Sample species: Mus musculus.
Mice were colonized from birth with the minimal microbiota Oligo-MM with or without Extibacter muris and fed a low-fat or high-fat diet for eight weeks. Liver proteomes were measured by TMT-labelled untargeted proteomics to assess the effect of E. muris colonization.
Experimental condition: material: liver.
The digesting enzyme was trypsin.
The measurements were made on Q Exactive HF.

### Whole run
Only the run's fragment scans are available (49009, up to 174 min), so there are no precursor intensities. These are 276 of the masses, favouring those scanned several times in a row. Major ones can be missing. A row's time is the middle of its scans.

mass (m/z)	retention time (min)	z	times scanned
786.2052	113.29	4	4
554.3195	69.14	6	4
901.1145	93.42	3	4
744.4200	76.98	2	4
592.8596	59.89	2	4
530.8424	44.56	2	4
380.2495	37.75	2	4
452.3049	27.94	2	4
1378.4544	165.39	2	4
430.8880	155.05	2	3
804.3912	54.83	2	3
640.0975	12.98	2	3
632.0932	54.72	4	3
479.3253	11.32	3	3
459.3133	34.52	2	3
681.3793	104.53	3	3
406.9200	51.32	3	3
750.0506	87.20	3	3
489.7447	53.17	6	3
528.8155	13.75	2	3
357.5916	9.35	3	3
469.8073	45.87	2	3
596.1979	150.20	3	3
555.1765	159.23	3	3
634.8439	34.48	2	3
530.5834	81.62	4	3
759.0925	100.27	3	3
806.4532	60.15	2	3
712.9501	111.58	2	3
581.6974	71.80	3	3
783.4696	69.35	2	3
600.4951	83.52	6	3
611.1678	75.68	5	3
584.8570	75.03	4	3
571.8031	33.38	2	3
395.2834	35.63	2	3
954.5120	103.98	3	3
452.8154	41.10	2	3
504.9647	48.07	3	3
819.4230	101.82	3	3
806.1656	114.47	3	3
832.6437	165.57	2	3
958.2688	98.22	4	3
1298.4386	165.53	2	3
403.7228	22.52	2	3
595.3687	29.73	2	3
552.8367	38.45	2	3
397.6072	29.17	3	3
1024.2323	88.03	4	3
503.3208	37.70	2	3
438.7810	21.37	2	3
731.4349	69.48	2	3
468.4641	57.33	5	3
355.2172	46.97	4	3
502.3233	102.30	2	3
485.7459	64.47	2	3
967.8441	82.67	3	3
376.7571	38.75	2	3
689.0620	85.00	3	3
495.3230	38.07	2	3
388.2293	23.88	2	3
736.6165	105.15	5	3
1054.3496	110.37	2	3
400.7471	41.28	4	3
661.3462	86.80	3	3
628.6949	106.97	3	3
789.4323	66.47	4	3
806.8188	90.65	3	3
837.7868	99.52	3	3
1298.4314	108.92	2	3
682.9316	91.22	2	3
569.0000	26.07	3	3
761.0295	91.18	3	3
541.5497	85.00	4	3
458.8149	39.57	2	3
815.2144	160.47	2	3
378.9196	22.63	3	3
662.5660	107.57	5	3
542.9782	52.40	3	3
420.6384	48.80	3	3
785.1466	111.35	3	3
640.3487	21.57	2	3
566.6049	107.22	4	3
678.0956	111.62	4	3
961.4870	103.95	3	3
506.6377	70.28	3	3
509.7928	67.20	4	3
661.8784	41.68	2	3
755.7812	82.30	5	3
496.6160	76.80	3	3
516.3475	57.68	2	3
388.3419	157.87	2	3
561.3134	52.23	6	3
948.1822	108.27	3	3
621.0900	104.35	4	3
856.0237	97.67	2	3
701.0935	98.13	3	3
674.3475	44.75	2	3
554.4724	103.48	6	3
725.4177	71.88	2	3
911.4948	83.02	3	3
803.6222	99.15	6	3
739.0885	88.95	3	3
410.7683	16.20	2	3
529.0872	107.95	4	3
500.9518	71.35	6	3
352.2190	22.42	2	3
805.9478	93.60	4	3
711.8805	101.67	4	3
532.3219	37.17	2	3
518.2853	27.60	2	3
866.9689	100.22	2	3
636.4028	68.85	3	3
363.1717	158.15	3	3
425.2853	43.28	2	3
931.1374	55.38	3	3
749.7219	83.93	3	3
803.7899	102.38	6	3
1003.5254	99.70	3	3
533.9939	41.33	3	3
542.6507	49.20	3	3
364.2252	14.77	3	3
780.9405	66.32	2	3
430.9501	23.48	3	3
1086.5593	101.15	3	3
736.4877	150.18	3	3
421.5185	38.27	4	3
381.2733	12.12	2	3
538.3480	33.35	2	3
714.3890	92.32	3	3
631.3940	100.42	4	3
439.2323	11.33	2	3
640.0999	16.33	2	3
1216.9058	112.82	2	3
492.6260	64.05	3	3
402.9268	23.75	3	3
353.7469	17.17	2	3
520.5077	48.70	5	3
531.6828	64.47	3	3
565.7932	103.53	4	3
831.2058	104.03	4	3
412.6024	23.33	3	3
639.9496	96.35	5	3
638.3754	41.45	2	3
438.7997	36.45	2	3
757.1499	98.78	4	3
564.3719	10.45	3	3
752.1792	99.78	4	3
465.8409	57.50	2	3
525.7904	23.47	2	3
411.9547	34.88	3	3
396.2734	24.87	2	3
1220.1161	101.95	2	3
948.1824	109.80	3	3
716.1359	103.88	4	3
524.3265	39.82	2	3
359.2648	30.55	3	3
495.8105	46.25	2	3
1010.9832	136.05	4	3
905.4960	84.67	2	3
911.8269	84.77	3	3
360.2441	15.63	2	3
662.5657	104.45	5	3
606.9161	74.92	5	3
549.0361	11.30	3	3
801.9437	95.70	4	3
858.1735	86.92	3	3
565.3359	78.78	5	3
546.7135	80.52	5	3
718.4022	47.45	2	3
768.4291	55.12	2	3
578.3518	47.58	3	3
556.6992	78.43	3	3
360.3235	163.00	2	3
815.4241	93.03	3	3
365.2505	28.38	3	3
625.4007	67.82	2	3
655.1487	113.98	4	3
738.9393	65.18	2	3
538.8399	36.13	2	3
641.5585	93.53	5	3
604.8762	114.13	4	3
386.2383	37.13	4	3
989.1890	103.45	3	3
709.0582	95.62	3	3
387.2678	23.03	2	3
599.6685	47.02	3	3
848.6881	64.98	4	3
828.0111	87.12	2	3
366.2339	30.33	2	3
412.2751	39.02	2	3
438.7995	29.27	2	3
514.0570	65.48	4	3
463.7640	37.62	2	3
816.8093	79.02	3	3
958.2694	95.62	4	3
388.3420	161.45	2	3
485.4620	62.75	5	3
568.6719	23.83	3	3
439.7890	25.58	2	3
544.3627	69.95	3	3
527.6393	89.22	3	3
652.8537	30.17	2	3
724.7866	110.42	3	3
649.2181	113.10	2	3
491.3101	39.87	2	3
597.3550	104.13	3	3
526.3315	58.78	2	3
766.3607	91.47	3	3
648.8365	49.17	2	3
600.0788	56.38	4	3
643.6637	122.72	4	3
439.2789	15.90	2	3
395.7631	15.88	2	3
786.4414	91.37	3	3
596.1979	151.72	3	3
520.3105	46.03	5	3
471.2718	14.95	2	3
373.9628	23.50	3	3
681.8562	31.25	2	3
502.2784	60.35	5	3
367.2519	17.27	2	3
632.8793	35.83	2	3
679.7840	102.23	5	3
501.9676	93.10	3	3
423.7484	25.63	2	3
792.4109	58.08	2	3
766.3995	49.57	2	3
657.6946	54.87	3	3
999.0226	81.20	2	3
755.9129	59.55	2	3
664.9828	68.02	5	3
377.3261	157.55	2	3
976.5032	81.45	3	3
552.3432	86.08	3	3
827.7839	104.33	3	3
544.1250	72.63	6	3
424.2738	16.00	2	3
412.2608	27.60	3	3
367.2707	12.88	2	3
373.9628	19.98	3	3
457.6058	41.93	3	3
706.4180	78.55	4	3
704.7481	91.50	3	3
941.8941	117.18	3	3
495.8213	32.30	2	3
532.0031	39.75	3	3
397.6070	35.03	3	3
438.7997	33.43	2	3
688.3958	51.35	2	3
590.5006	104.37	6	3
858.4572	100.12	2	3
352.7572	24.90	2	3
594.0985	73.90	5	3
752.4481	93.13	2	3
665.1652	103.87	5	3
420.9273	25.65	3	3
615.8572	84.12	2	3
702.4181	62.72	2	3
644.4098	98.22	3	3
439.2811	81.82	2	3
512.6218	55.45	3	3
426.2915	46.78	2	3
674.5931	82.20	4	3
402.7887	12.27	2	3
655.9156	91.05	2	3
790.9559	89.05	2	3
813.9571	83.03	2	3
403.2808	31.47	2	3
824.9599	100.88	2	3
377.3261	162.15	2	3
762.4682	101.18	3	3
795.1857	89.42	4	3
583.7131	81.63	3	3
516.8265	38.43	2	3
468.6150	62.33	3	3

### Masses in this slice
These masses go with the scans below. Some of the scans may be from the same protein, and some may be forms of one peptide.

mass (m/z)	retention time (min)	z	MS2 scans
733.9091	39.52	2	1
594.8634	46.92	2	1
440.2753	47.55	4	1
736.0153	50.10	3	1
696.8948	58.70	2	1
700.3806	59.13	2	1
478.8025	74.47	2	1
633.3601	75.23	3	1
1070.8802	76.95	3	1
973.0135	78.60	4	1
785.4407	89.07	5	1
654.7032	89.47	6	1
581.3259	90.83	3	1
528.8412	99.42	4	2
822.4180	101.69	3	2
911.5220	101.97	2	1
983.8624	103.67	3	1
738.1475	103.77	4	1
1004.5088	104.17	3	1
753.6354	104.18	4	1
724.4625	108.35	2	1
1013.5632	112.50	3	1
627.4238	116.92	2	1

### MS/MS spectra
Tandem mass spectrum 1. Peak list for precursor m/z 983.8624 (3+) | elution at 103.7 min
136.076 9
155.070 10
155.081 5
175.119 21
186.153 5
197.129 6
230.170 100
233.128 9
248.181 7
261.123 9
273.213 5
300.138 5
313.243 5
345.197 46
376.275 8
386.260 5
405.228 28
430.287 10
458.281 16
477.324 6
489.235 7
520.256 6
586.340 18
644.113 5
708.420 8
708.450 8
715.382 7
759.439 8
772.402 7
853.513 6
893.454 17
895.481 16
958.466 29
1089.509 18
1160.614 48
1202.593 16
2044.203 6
Marked peaks:
175.119: y1
405.228: y3
520.256: y4
893.454: y7
1160.614: y10
759.439: y11^2+
345.197: b1
458.281: b2
586.340: b3
715.382: b4
772.402: b5
958.466: b7
1089.509: b8
1202.593: b9
895.481: b12^2+
430.287: a2
155.081: internal PG
233.128: internal PY-CO
261.123: internal PY
489.235: internal PYLD
136.076: imm Y
230.170: intact tag
Top candidate: [+229.1629]-DIQEGADMLMVK[+229.1629]PGLPYLDMVR, near certain
Protein: Delta-aminolevulinic acid dehydratase (Alad, P10518)

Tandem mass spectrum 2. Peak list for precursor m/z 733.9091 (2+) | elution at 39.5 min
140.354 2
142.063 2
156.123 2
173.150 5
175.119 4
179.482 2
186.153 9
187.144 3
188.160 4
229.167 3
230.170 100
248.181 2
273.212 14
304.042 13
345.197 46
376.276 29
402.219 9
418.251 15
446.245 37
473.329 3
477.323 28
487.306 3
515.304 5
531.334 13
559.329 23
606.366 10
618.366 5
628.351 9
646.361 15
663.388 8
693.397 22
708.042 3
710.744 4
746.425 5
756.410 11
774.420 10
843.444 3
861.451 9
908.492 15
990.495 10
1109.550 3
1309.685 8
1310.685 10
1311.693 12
Marked peaks:
376.276: y1
477.323: y2
606.366: y3
693.397: y4
908.492: y6
345.197: b1
446.245: b2
559.329: b3
646.361: b4
774.420: b5
861.451: b6
990.495: b7
628.351: b4-H2O
756.410: b5-H2O
843.444: b6-H2O
418.251: a2
531.334: a3
618.366: a4
746.425: a5
230.170: intact tag
Top candidate: [+229.1629]-DTLSQSETK[+229.1629], near certain
Protein: Nucleoprotein TPR (Tpr, F6ZDS4)

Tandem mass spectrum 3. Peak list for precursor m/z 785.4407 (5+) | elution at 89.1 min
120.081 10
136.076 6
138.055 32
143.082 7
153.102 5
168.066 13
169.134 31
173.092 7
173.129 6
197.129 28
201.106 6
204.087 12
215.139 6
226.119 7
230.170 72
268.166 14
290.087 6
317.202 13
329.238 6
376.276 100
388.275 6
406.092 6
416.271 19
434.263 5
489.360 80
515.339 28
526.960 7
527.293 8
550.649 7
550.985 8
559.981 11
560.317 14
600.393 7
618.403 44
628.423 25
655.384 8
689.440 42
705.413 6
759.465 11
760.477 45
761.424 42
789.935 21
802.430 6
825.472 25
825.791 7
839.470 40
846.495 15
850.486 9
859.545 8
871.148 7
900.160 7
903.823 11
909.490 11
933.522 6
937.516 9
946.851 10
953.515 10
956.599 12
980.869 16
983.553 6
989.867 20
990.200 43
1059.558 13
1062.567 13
Marked peaks:
376.276: y1
489.360: y2
618.403: y3
689.440: y4
760.477: y5
859.545: y6
956.599: y7
317.202: b1
416.271: b2
515.339: b3
628.423: b4
759.465: b5
846.495: b6
983.553: b7
655.384: b10^2+
761.424: b12^2+
789.935: b13^2+
526.960: b13^3+
839.470: b14^2+
559.981: b14^3+
953.515: b16^2+
1059.558: b18^2+
825.791: b19^3+
946.851: b22^3+
989.867: b23^3+
600.393: y3-H2O
388.275: a2
143.082: internal AA
169.134: internal VP-CO
197.129: internal VP
268.166: internal PVA
933.522: internal PDK[+229.1629]YSL
136.076: imm Y
230.170: intact tag
527.293: b13^3+ 13C
560.317: b14^3+ 13C
990.200: b23^3+ 13C
Top candidate: [+229.1629]-SVVLMSHLGRPDGVPMPDK[+229.1629]YSLEPVAAELK[+229.1629], near certain
Protein: Phosphoglycerate kinase 1 (Pgk1, P09411)

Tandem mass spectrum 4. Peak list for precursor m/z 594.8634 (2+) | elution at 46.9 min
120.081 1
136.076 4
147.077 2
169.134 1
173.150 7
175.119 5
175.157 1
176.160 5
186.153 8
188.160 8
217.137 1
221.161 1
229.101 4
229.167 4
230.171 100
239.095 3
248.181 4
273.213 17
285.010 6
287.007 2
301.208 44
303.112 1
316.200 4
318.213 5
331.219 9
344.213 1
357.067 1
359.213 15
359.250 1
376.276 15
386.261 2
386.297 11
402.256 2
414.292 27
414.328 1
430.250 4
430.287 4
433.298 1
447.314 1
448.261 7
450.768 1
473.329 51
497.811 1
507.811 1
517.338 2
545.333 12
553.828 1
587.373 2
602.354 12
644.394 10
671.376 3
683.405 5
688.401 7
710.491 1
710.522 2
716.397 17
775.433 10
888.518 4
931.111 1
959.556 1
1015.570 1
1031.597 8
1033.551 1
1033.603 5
Marked peaks:
376.276: y1
473.329: y2
587.373: y3
644.394: y4
775.433: y5
888.518: y6
301.208: b1
414.292: b2
545.333: b3
602.354: b4
716.397: b5
359.250: y1-NH3
273.213: a1
386.297: a2
517.338: a3
688.401: a5
303.112: internal MGN
230.171: intact tag
Top candidate: [+229.1629]-AIMGNPK[+229.1629], near certain
Protein: Hemoglobin subunit beta-2 (Hbb-b2, P02089) (or a close relative)

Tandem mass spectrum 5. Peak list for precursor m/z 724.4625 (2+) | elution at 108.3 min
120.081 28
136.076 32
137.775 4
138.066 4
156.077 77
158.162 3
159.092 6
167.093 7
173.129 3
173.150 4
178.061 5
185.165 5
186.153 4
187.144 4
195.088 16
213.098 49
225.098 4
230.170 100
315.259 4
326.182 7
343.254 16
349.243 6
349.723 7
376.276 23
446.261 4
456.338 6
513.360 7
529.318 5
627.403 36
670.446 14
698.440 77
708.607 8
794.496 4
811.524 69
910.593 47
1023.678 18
Marked peaks:
156.077: y1
213.098: y2
326.182: y3
343.254: b1
456.338: b2
513.360: b3
627.403: b4
698.440: b5
811.524: b6
910.593: b7
1023.678: b8
138.066: y1-H2O
195.088: y2-H2O
794.496: b6-NH3
315.259: a1
670.446: a5
230.170: intact tag
Top candidate: [+229.1629]-LLGNAIVIVLGH, near certain
Protein: Hemoglobin subunit beta-2 (Hbb-b2, P02089) (or a close relative)

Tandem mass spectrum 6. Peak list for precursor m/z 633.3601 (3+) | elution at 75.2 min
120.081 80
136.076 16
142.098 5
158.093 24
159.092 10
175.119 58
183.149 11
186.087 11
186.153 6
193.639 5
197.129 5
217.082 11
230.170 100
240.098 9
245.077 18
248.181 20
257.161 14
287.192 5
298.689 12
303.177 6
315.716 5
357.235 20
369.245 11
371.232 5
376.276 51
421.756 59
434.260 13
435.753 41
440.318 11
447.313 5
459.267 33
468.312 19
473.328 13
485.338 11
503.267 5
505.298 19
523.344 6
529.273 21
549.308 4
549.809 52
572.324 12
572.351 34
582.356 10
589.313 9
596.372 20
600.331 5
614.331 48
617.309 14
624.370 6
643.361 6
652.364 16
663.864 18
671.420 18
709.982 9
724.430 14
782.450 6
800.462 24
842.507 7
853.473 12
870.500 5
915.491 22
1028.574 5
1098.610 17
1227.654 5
Marked peaks:
175.119: y1
459.267: y4
572.351: y5
671.420: y6
800.462: y7
915.491: y8
1028.574: y9
193.639: b1^2+
485.338: b2
371.232: b4^2+
870.500: b5
435.753: b5^2+
1098.610: b7
549.809: b7^2+
1227.654: b8
614.331: b8^2+
663.864: b9^2+
158.093: y1-NH3
257.161: y2-NH3
782.450: y7-H2O
468.312: b2-NH3
596.372: b3-NH3
298.689: b3-NH3^2+
724.430: b4-NH3
853.473: b5-NH3
842.507: a5
186.087: internal GQ
217.082: internal DE-CO
245.077: internal DE
230.170: intact tag
Top candidate: [+229.1629]-RVQQEIDEVIGQVR, near certain
Protein: Cytochrome P450 2D9 (Cyp2d9, P11714)

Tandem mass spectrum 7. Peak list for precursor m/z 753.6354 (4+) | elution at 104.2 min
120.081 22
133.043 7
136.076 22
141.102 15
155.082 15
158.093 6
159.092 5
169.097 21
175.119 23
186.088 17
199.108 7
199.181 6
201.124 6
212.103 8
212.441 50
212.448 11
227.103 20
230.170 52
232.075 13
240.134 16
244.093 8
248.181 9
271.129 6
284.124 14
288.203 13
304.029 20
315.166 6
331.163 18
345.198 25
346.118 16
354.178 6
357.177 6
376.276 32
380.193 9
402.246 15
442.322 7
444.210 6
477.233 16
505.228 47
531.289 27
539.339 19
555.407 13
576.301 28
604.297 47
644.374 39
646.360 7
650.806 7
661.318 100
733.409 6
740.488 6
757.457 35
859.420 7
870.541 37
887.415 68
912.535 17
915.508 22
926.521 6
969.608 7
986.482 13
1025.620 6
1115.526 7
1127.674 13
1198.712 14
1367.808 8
Marked peaks:
175.119: y1
288.203: y2
402.246: y3
531.289: y4
644.374: y5
757.457: y6
870.541: y7
969.608: y8
1127.674: y10
1198.712: y11
345.198: b1
505.228: b2
604.297: b3
661.318: b4
887.415: b6
986.482: b7
1115.526: b8
158.093: y1-NH3
477.233: a2
576.301: a3
859.420: a6
141.102: internal PA-CO
155.082: internal GP
169.097: internal PA
186.088: internal NA
199.108: internal PE-CO
201.124: internal TV
212.103: internal NP
227.103: internal PE
232.075: internal AC[+57.0215]
240.134: internal PAA
244.093: internal EN
284.124: internal GPE
346.118: internal NAC[+57.0215]
354.178: internal ANPA
357.177: internal LEN
133.043: imm C(cam)
230.170: intact tag
Top candidate: [+229.1629]-DC[+57.0215]VGPEVENAC[+57.0215]ANPAAGTVILLENLR, near certain
Protein: Phosphoglycerate kinase 1 (Pgk1, P09411)

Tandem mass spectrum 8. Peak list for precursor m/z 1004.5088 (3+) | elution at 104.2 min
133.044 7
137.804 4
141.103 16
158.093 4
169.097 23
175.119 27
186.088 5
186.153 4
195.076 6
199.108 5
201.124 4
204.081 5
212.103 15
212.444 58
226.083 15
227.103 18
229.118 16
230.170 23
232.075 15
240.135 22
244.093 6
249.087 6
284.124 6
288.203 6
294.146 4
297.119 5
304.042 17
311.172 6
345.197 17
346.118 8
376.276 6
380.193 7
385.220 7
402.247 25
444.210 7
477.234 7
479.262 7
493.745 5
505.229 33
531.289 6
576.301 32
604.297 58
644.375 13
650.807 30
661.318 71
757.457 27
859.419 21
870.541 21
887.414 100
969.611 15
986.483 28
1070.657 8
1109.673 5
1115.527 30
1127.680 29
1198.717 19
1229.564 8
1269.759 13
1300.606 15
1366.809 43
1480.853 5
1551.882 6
The same neutral mass as scan 7, in a different charge state and at about the same time. The peaks in common include that scan's y3, y4, y5, y6, y7, y8, y10 and y11.
Marked peaks:
175.119: y1
288.203: y2
402.247: y3
531.289: y4
644.375: y5
757.457: y6
870.541: y7
969.611: y8
1070.657: y9
1127.680: y10
1198.717: y11
1269.759: y12
1366.809: y13
1480.853: y14
1551.882: y15
345.197: b1
505.229: b2
604.297: b3
661.318: b4
887.414: b6
986.483: b7
1115.527: b8
1229.564: b9
1300.606: b10
158.093: y1-NH3
385.220: y3-NH3
1109.673: y10-H2O
477.234: a2
576.301: a3
859.419: a6
141.103: internal PA-CO
169.097: internal PA
186.088: internal NA
199.108: internal PE-CO
201.124: internal TV
204.081: internal AC[+57.0215]-CO
212.103: internal NP
226.083: internal EN-H2O
227.103: internal PE
229.118: internal EV
232.075: internal AC[+57.0215]
240.135: internal PAA
244.093: internal EN
284.124: internal GPE
346.118: internal NAC[+57.0215]
133.044: imm C(cam)
230.170: intact tag
Top candidate: [+229.1629]-DC[+57.0215]VGPEVENAC[+57.0215]ANPAAGTVILLENLR, near certain
Protein: Phosphoglycerate kinase 1 (Pgk1, P09411)

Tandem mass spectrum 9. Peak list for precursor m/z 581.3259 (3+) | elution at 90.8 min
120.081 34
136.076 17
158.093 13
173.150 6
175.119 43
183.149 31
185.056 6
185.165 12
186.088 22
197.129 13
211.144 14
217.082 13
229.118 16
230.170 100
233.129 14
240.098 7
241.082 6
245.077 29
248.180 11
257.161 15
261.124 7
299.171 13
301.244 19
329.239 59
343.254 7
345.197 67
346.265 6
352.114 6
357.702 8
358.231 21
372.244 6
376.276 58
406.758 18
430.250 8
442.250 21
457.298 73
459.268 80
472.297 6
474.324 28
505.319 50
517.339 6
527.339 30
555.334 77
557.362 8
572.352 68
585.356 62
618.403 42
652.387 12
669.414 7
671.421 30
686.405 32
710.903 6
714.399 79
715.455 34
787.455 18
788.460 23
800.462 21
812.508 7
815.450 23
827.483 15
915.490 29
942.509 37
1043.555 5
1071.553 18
Against scan 6, the neutral mass is about 156.10 Da lighter. The peaks in common include that scan's y1, y4, y5, y6, y7 and y8. Shifted by that mass: that scan's b2 to 329.239 (b1 here), b5 to 714.399 (b4 here), b7 to 942.509 (b6 here), b8 to 1071.553 (b7 here).
Marked peaks:
175.119: y1
459.268: y4
572.352: y5
671.421: y6
800.462: y7
915.490: y8
329.239: b1
457.298: b2
585.356: b3
714.399: b4
827.483: b5
942.509: b6
1071.553: b7
158.093: y1-NH3
257.161: y2-NH3
301.244: a1
557.362: a3
686.405: a4
1043.555: a7
186.088: internal GQ
217.082: internal DE-CO
229.118: internal ID
245.077: internal DE
299.171: internal IGQ
230.170: intact tag
Top candidate: [+229.1629]-VQQEIDEVIGQVR, near certain
Protein: Cytochrome P450 2D9 (Cyp2d9, P11714)
Apparently also in the isolation window: [+229.1629]-DPIPYLPPLEK[+229.1629] [z=3] - y1 376.276, b2 442.250, y2 505.319, b3 555.334, y3 618.403, b4 652.387, y4 715.455, y5 812.508, b5 815.450

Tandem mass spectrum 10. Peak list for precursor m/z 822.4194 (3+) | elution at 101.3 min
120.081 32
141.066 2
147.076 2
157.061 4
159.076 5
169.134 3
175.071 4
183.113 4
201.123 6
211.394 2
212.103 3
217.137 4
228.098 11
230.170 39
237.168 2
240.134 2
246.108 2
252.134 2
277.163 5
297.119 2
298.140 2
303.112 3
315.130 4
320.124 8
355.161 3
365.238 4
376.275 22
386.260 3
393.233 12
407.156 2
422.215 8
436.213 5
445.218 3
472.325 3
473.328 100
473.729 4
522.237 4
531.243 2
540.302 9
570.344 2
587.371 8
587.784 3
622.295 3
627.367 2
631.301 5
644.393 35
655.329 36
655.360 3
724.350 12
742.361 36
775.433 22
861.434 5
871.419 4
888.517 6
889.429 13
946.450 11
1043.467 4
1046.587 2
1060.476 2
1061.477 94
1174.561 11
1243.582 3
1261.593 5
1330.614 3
Compared with scan 4, the neutral mass is about 1276.52 Da heavier. The peaks in common include that scan's y1, y2, y3, y4, y5 and y6.
Marked peaks:
376.275: y1
473.328: y2
237.168: y2^2+
587.371: y3
644.393: y4
775.433: y5
888.517: y6
1046.587: y8
393.233: b1
540.302: b2
655.329: b3
742.361: b4
889.429: b5
946.450: b6
1061.477: b7
1174.561: b8
1261.593: b9
570.344: y3-NH3
627.367: y4-NH3
724.350: b4-H2O
871.419: b5-H2O
1043.467: b7-H2O
1243.582: b9-H2O
1330.614: b10-H2O
365.238: a1
861.434: a5
141.066: internal SA-H2O
147.076: internal SS-CO
157.061: internal SS-H2O
159.076: internal SA
175.071: internal SS
183.113: internal LS-H2O
201.123: internal LS
212.103: internal NP
228.098: internal SSA-H2O
246.108: internal SSA
303.112: internal MGN
320.124: internal FGD
407.156: internal DSFG
120.081: imm F
230.170: intact tag
Top candidate: [+229.1629]-YFDSFGDLSSASAIMGNPK[+229.1629], near certain
Protein: Hemoglobin subunit beta-2 (Hbb-b2, P02089) (or a close relative)

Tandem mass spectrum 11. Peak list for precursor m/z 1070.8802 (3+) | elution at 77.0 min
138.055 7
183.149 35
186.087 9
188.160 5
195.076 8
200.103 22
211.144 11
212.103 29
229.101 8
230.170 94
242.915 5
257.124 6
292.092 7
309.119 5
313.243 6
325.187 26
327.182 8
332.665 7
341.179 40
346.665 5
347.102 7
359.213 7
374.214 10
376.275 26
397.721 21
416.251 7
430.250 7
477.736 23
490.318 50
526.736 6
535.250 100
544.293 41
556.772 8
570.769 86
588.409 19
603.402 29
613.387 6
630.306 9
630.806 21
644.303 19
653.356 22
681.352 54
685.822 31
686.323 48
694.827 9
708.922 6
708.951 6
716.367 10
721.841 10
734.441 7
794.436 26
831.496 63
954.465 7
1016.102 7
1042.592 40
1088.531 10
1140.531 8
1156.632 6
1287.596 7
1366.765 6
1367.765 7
Marked peaks:
376.275: y1
490.318: y2
603.402: y3
734.441: y4
831.496: y5
416.251: y5^2+
1042.592: y7
1156.632: y8
1366.765: y10
359.213: b1
430.250: b2
544.293: b3
681.352: b4
341.179: b4^2+
794.436: b5
397.721: b5^2+
954.465: b6
477.736: b6^2+
535.250: b7^2+
1140.531: b8
570.769: b8^2+
1287.596: b9
644.303: b9^2+
694.827: b10^2+
332.665: b4-NH3^2+
526.736: b7-NH3^2+
685.822: b10-H2O^2+
653.356: a4
183.149: internal PI-CO
186.087: internal AN
200.103: internal AQ
211.144: internal PI
212.103: internal NP
229.101: internal PM
257.124: internal QAG
325.187: internal PIN
347.102: internal C[+57.0215]DA
230.170: intact tag
686.323: b10-H2O^2+ 13C
1367.765: y10 13C
Top candidate: [+229.1629]-EANHLC[+57.0215]DAFTAQAGQPINPNPMLNK[+229.1629] with an M+1 precursor, near certain
Protein: Cytochrome P450 2D9 (Cyp2d9, P11714)

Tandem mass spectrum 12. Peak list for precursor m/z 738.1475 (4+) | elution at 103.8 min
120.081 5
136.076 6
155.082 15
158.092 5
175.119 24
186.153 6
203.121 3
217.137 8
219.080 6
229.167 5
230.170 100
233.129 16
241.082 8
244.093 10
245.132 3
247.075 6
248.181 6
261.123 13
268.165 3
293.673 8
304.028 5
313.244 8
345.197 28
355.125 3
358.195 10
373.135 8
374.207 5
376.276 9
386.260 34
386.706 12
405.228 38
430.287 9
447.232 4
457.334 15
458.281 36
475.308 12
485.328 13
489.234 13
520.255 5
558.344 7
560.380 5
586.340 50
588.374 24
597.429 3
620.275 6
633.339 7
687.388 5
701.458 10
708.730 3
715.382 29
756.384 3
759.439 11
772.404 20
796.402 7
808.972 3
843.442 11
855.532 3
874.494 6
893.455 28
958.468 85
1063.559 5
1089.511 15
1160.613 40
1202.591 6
The same neutral mass as scan 1, at another charge and at about the same time. Shared peaks include that scan's b8, b9, y1, y3, y4, y7, y10 and y11^2+.
Marked peaks:
175.119: y1
405.228: y3
520.255: y4
633.339: y5
796.402: y6
893.455: y7
447.232: y7^2+
1063.559: y9
1160.613: y10
759.439: y11^2+
808.972: y12^2+
874.494: y13^2+
345.197: b1
458.281: b2
586.340: b3
715.382: b4
772.404: b5
843.442: b6
958.468: b7
1089.511: b8
1202.591: b9
158.092: y1-NH3
430.287: a2
558.344: a3
687.388: a4
155.082: internal PG
217.137: internal ML-CO
219.080: internal DM-CO
233.129: internal PY-CO
244.093: internal GAD
245.132: internal ML
247.075: internal DM
261.123: internal PY
268.165: internal PGL
373.135: internal EGAD
374.207: internal LPY
457.334: internal VK[+229.1629]
489.234: internal PYLD
588.374: internal MVK[+229.1629]
620.275: internal PYLDM
701.458: internal LMVK[+229.1629]
136.076: imm Y
230.170: intact tag
Top candidate: [+229.1629]-DIQEGADMLMVK[+229.1629]PGLPYLDMVR, near certain
Protein: Delta-aminolevulinic acid dehydratase (Alad, P10518)

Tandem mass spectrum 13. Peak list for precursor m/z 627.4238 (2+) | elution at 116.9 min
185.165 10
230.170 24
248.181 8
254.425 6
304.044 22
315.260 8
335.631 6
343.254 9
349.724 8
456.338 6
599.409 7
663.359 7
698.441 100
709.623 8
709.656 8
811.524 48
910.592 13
Against scan 5, the neutral mass is about 194.08 Da lighter. Recurring here: scan 5's b1, b2, b5, b6 and b7.
Marked peaks:
343.254: b1
456.338: b2
698.441: b5
811.524: b6
910.592: b7
315.260: a1
230.170: intact tag
Top candidate: [+229.1629]-LLGNAIVIVL, near certain
Protein: Hemoglobin subunit beta-2 (Hbb-b2, P02089) (or a close relative)

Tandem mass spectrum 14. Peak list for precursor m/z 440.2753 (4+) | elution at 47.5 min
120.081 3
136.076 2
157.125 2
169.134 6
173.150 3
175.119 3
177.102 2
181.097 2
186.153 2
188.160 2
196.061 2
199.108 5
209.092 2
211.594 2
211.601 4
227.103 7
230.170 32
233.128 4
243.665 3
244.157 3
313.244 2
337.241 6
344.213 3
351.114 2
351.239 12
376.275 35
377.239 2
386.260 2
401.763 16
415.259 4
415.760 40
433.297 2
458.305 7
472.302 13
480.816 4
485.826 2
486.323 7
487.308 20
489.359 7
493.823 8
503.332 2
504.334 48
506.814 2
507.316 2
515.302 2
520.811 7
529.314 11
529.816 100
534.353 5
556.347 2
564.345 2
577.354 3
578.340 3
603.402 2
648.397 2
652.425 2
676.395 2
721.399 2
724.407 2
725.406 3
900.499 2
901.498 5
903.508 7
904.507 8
Marked peaks:
376.275: y1
504.334: y2
603.402: y3
344.213: b1
351.239: b2^2+
415.760: b3^2+
472.302: b4^2+
529.816: b5^2+
578.340: b6^2+
486.323: y2-H2O
487.308: y2-NH3
244.157: y2-NH3^2+
520.811: b5-H2O^2+
230.170: intact tag
Top candidate: [+229.1629]-NK[+229.1629]ELDPVQK[+229.1629], near certain
Protein: ATP synthase peripheral stalk subunit F6, mitochondrial (Atp5pf, P97450)

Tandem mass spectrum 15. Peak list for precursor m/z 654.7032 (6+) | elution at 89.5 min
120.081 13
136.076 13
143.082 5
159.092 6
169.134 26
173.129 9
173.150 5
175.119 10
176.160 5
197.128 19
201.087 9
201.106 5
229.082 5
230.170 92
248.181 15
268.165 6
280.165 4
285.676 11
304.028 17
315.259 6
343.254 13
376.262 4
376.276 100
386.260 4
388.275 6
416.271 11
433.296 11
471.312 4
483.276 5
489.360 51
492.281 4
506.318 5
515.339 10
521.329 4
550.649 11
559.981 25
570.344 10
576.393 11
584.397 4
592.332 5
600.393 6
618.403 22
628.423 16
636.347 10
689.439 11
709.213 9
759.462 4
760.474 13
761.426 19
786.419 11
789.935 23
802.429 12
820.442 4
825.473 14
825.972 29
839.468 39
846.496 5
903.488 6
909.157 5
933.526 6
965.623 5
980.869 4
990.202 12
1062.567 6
The same neutral mass as scan 3, in a different charge state and at about the same time. Recurring here: that scan's b13^2+, b14^2+, b14^3+, y1, y2, y3, y4 and y5.
Marked peaks:
376.276: y1
489.360: y2
618.403: y3
689.439: y4
760.474: y5
416.271: b2
515.339: b3
628.423: b4
759.462: b5
846.496: b6
492.281: b7^2+
761.426: b12^2+
789.935: b13^2+
839.468: b14^2+
559.981: b14^3+
592.332: b15^3+
909.157: b21^3+
600.393: y3-H2O
483.276: b7-H2O^2+
388.275: a2
143.082: internal AA
169.134: internal VP-CO
197.128: internal VP
201.087: internal AE
268.165: internal PVA
521.329: internal K[+229.1629]Y
570.344: internal PDK[+229.1629]
820.442: internal PDK[+229.1629]YS
933.526: internal PDK[+229.1629]YSL
136.076: imm Y
230.170: intact tag
Top candidate: [+229.1629]-SVVLMSHLGRPDGVPMPDK[+229.1629]YSLEPVAAELK[+229.1629], near certain
Protein: Phosphoglycerate kinase 1 (Pgk1, P09411)

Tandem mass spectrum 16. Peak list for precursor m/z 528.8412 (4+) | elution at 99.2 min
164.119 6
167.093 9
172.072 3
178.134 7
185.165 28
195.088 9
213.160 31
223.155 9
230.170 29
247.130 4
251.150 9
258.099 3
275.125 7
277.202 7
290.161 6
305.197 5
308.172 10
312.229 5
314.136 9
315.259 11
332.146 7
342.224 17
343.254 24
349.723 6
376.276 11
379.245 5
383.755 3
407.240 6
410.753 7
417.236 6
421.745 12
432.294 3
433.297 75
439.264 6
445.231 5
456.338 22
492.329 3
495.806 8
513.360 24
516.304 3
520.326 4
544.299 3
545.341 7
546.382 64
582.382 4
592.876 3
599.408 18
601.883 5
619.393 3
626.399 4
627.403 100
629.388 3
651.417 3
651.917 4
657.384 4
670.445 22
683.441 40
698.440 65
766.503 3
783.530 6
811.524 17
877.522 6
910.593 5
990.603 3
Relative to scan 5, the neutral mass is about 664.43 Da heavier. Recurring here: that scan's b1, b2, b3, b4, b5, b6 and b7. Shifted by that mass: that scan's y2 to 877.522 (y6 here), y3 to 990.603 (y7 here).
Marked peaks:
376.276: y1
433.297: y2
546.382: y3
683.441: y4
342.224: y4^2+
410.753: y5^2+
877.522: y6
439.264: y6^2+
990.603: y7
495.806: y7^2+
545.341: y8^2+
601.883: y9^2+
651.417: y10^2+
343.254: b1
456.338: b2
513.360: b3
627.403: b4
698.440: b5
811.524: b6
910.593: b7
315.259: a1
599.408: a4
670.445: a5
783.530: a6
167.093: internal GH-CO
172.072: internal GN
185.165: internal IV-CO
195.088: internal GH
213.160: internal IV
223.155: internal HL-CO
247.130: internal HH-CO
251.150: internal HL
275.125: internal HH
308.172: internal LGH
312.229: internal VIV
332.146: internal GHH
407.240: internal VLGH
445.231: internal LGHH
230.170: intact tag
651.917: y10^2+ 13C
Top candidate: [+229.1629]-LLGNAIVIVLGHHLGK[+229.1629], near certain
Protein: Hemoglobin subunit beta-2 (Hbb-b2, P02089) (or a close relative)

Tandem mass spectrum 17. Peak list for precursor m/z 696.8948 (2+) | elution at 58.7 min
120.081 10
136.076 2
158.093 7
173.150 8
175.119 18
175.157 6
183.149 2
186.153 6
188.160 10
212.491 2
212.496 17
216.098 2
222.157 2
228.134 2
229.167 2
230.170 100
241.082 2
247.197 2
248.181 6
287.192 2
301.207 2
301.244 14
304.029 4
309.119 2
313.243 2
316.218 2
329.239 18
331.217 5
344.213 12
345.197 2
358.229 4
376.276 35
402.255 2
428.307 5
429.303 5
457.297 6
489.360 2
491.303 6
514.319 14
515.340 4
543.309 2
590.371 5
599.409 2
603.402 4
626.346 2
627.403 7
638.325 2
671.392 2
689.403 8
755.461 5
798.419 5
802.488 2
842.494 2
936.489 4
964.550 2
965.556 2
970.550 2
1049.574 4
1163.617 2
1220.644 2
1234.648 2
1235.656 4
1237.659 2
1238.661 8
Marked peaks:
175.119: y1
638.325: y5
936.489: y8
1049.574: y9
344.213: b1
457.297: b2
514.319: b3
627.403: b4
755.461: b5
842.494: b6
970.550: b7
158.093: y1-NH3
316.218: a1
429.303: a2
599.409: a4
120.081: imm F
230.170: intact tag
Top candidate: [+229.1629]-NLGIQSQFTR, near certain
Protein: Nucleoprotein TPR (Tpr, F6ZDS4)

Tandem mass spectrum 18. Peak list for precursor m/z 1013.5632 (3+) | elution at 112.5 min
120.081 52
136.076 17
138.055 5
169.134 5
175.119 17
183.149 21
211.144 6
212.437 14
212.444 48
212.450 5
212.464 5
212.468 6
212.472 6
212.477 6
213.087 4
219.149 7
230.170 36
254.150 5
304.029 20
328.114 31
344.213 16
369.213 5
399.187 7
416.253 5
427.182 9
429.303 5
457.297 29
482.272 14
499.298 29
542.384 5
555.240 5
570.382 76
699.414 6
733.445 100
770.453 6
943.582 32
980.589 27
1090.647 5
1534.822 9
Marked peaks:
175.119: y1
499.298: y5
699.414: y7
770.453: y8
980.589: y10
1534.822: y15
344.213: b1
457.297: b2
570.382: b3
733.445: b4
943.582: b6
1090.647: b7
482.272: y5-NH3
429.303: a2
542.384: a3
183.149: internal PI-CO
211.144: internal PI
213.087: internal PD
254.150: internal PGV
328.114: internal PDD
369.213: internal PIAS
427.182: internal DVPD
555.240: internal PDDVQ
120.081: imm F
136.076: imm Y
230.170: intact tag
Top candidate: [+229.1629]-NLIYPIFVTDVPDDVQPIASLPGVAR, very likely
Protein: Delta-aminolevulinic acid dehydratase (Alad, P10518)

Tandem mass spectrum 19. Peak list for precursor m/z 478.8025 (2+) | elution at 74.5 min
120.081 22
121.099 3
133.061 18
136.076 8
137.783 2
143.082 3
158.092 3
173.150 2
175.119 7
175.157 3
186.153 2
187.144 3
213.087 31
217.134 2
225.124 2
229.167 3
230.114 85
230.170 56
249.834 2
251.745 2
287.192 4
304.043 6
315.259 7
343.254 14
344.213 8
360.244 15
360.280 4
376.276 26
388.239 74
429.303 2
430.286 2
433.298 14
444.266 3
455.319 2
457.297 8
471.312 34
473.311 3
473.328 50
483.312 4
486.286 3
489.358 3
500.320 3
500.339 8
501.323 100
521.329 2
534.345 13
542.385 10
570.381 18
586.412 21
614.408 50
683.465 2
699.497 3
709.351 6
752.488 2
Marked peaks:
133.061: y1
230.114: y2
287.192: b1
388.239: b2
501.323: b3
614.408: b4
213.087: y2-NH3
483.312: b3-H2O
360.244: a2
473.328: a3
586.412: a4
230.170: intact tag
Top candidate: [+229.1629]-GTILLPN, likely or [+229.1629]-GTILIPN, long shot
Protein: Cytochrome P450 2D9 (Cyp2d9, P11714)

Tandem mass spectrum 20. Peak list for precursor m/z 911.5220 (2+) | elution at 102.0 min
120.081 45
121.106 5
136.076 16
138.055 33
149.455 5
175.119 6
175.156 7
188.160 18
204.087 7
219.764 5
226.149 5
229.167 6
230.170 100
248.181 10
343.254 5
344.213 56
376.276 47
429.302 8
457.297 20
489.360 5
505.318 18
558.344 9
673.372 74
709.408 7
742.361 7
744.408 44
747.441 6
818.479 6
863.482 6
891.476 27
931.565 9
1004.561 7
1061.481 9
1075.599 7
Marked peaks:
376.276: y1
505.318: y2
747.441: y4
818.479: y5
931.565: y6
344.213: b1
457.297: b2
558.344: b3
673.372: b4
744.408: b5
891.476: b6
1004.561: b7
1075.599: b8
429.302: a2
863.482: a6
120.081: imm F
230.170: intact tag
Top candidate: [+229.1629]-NLTDAFLAEIEK[+229.1629], near certain
Protein: Cytochrome P450 2D9 (Cyp2d9, P11714) (or a close relative)

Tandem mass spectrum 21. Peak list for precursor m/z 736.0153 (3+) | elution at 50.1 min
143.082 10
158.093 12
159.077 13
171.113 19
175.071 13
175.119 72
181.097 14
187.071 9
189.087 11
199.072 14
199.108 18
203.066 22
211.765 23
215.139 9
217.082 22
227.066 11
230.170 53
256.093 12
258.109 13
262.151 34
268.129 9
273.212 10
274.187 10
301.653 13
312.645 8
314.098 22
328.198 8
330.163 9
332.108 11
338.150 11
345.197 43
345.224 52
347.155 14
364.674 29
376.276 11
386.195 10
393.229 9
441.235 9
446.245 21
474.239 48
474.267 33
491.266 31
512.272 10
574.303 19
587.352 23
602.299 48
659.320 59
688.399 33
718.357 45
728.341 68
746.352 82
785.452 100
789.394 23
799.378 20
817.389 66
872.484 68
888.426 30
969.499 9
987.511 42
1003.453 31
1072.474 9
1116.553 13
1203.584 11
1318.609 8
Marked peaks:
175.119: y1
274.187: y2
345.224: y3
474.267: y4
587.352: y5
688.399: y6
785.452: y7
393.229: y7^2+
872.484: y8
987.511: y9
1116.553: y10
1203.584: y11
1318.609: y12
345.197: b1
474.239: b2
602.299: b3
659.320: b4
746.352: b5
817.389: b6
888.426: b7
1003.453: b8
158.093: y1-NH3
328.198: y3-NH3
969.499: y9-H2O
728.341: b5-H2O
799.378: b6-H2O
1072.474: b9-H2O
446.245: a2
574.303: a3
718.357: a5
789.394: a6
143.082: internal AA
159.077: internal SA
171.113: internal AV
175.071: internal DS-CO
181.097: internal PT-H2O
187.071: internal AD
189.087: internal SE-CO
199.072: internal SE-H2O
199.108: internal PT
203.066: internal DS
215.139: internal TI
217.082: internal SE
258.109: internal EQ
314.098: internal DSE-H2O
332.108: internal DSE
441.235: internal PTIE
512.272: internal PTIEA
230.170: intact tag
Top candidate: [+229.1629]-DEQGSAADSEDSPTIEAVR, near certain
Protein: Delta-aminolevulinic acid dehydratase (Alad, P10518)

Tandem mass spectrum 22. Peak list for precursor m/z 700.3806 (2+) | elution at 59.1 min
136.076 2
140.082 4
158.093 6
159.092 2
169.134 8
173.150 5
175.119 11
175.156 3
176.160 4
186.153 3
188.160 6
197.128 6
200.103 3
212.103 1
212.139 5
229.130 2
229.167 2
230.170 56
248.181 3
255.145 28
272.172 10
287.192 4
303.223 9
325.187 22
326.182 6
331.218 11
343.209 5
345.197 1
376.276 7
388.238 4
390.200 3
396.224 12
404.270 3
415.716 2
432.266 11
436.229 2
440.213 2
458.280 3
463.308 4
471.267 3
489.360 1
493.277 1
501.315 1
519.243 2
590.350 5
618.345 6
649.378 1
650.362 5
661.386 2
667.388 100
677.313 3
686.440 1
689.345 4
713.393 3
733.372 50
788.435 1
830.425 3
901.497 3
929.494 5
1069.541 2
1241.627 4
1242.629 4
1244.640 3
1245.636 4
Marked peaks:
175.119: y1
272.172: y2
343.209: y3
471.267: y4
667.388: y6
1069.541: y9
331.218: b1
432.266: b2
618.345: b3
733.372: b4
830.425: b5
929.494: b6
158.093: y1-NH3
255.145: y2-NH3
326.182: y3-NH3
650.362: y6-NH3
303.223: a1
404.270: a2
590.350: a3
901.497: a6
169.134: internal PV-CO
197.128: internal PV
200.103: internal QA
325.187: internal PVQ
396.224: internal PVQA
440.213: internal DPVQ
493.277: internal PVQAP
159.092: imm W
230.170: intact tag
Top candidate: [+229.1629]-TTWDPVQAPR, near certain
Protein: Cytochrome P450 2D9 (Cyp2d9, P11714)

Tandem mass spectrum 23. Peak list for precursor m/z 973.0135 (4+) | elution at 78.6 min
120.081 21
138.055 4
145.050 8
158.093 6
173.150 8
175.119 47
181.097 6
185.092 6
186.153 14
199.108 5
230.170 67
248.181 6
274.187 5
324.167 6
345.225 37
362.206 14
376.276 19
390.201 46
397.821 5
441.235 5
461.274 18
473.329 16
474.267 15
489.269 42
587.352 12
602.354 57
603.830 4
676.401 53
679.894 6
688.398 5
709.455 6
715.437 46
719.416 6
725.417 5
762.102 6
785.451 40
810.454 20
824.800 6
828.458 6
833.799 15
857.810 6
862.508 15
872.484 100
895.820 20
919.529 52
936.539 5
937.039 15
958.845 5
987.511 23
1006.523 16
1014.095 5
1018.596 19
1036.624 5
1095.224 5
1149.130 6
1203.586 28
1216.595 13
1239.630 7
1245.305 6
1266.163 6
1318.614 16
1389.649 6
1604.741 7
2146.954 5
Marked peaks:
175.119: y1
274.187: y2
345.225: y3
474.267: y4
587.352: y5
688.398: y6
785.451: y7
872.484: y8
987.511: y9
1203.586: y11
1318.614: y12
1389.649: y13
1604.741: y16
390.201: b1
489.269: b2
602.354: b3
715.437: b4
862.508: b5
919.529: b6
1018.596: b7
679.894: b10^2+
1014.095: b14^2+
676.401: b14^3+
719.416: b15^3+
762.102: b16^3+
833.799: b19^3+
895.820: b21^3+
158.093: y1-NH3
362.206: a1
461.274: a2
181.097: internal PT-H2O
185.092: internal PS
199.108: internal PT
441.235: internal PTIE
120.081: imm F
230.170: intact tag
Top candidate: [+229.1629]-C[+57.0215]VLIFGVPSRVPK[+229.1629]DEQGSAADSEDSPTIEAVR with an M+1 precursor, near certain
Protein: Delta-aminolevulinic acid dehydratase (Alad, P10518)

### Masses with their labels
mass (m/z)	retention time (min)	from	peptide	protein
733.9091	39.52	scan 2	[+229.1629]-DTLSQSETK[+229.1629]	Tpr
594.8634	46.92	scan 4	[+229.1629]-AIMGNPK[+229.1629]	Hbb-b2 (or a close relative)
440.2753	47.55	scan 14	[+229.1629]-NK[+229.1629]ELDPVQK[+229.1629]	Atp5pf
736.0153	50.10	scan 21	[+229.1629]-DEQGSAADSEDSPTIEAVR	Alad
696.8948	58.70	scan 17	[+229.1629]-NLGIQSQFTR	Tpr
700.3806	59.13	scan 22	[+229.1629]-TTWDPVQAPR	Cyp2d9
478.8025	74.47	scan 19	[+229.1629]-GTILLPN (I or L uncertain)	Cyp2d9
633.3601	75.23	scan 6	[+229.1629]-RVQQEIDEVIGQVR	Cyp2d9
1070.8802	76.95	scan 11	[+229.1629]-EANHLC[+57.0215]DAFTAQAGQPINPNPMLNK[+229.1629] with an M+1 precursor	Cyp2d9
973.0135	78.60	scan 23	[+229.1629]-C[+57.0215]VLIFGVPSRVPK[+229.1629]DEQGSAADSEDSPTIEAVR with an M+1 precursor	Alad
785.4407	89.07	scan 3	[+229.1629]-SVVLMSHLGRPDGVPMPDK[+229.1629]YSLEPVAAELK[+229.1629]	Pgk1
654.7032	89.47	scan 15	[+229.1629]-SVVLMSHLGRPDGVPMPDK[+229.1629]YSLEPVAAELK[+229.1629]	Pgk1
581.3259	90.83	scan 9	[+229.1629]-VQQEIDEVIGQVR	Cyp2d9
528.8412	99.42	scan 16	[+229.1629]-LLGNAIVIVLGHHLGK[+229.1629]	Hbb-b2 (or a close relative)
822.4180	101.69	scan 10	[+229.1629]-YFDSFGDLSSASAIMGNPK[+229.1629]	Hbb-b2 (or a close relative)
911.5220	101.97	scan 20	[+229.1629]-NLTDAFLAEIEK[+229.1629]	Cyp2d9 (or a close relative)
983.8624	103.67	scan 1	[+229.1629]-DIQEGADMLMVK[+229.1629]PGLPYLDMVR	Alad
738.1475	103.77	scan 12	[+229.1629]-DIQEGADMLMVK[+229.1629]PGLPYLDMVR	Alad
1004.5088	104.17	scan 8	[+229.1629]-DC[+57.0215]VGPEVENAC[+57.0215]ANPAAGTVILLENLR	Pgk1
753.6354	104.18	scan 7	[+229.1629]-DC[+57.0215]VGPEVENAC[+57.0215]ANPAAGTVILLENLR	Pgk1
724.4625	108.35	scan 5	[+229.1629]-LLGNAIVIVLGH	Hbb-b2 (or a close relative)
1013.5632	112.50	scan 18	[+229.1629]-NLIYPIFVTDVPDDVQPIASLPGVAR	Alad
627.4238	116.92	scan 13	[+229.1629]-LLGNAIVIVL	Hbb-b2 (or a close relative)

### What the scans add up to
- Scans 1, 12, 18, 21 and 23: 4 peptides of Delta-aminolevulinic acid dehydratase (Alad, P10518). These scans cover residues 30-55, 75-106 and 241-262 of its 330 residues.
- Scans 2 and 17: 2 peptides of Nucleoprotein TPR (Tpr, F6ZDS4). These scans cover residues 180-189 and 1555-1563 of its 2431 residues.
- Scans 3, 7, 8 and 15: 2 peptides of Phosphoglycerate kinase 1 (Pgk1, P09411). These scans cover residues 57-86 and 98-123 of its 417 residues.
- Scans 4, 5, 10, 13 and 16: 5 peptides of Hemoglobin subunit beta-2 (Hbb-b2, P02089). These scans cover residues 42-60 and 106-121 of its 147 residues.
- Scans 6, 9, 11, 19, 20 and 22: 6 peptides of Cytochrome P450 2D9 (Cyp2d9, P11714). These scans cover residues 159-183, 263-284, 333-346 and 395-401 of its 504 residues. 1 of the peptides could also come from a close relative.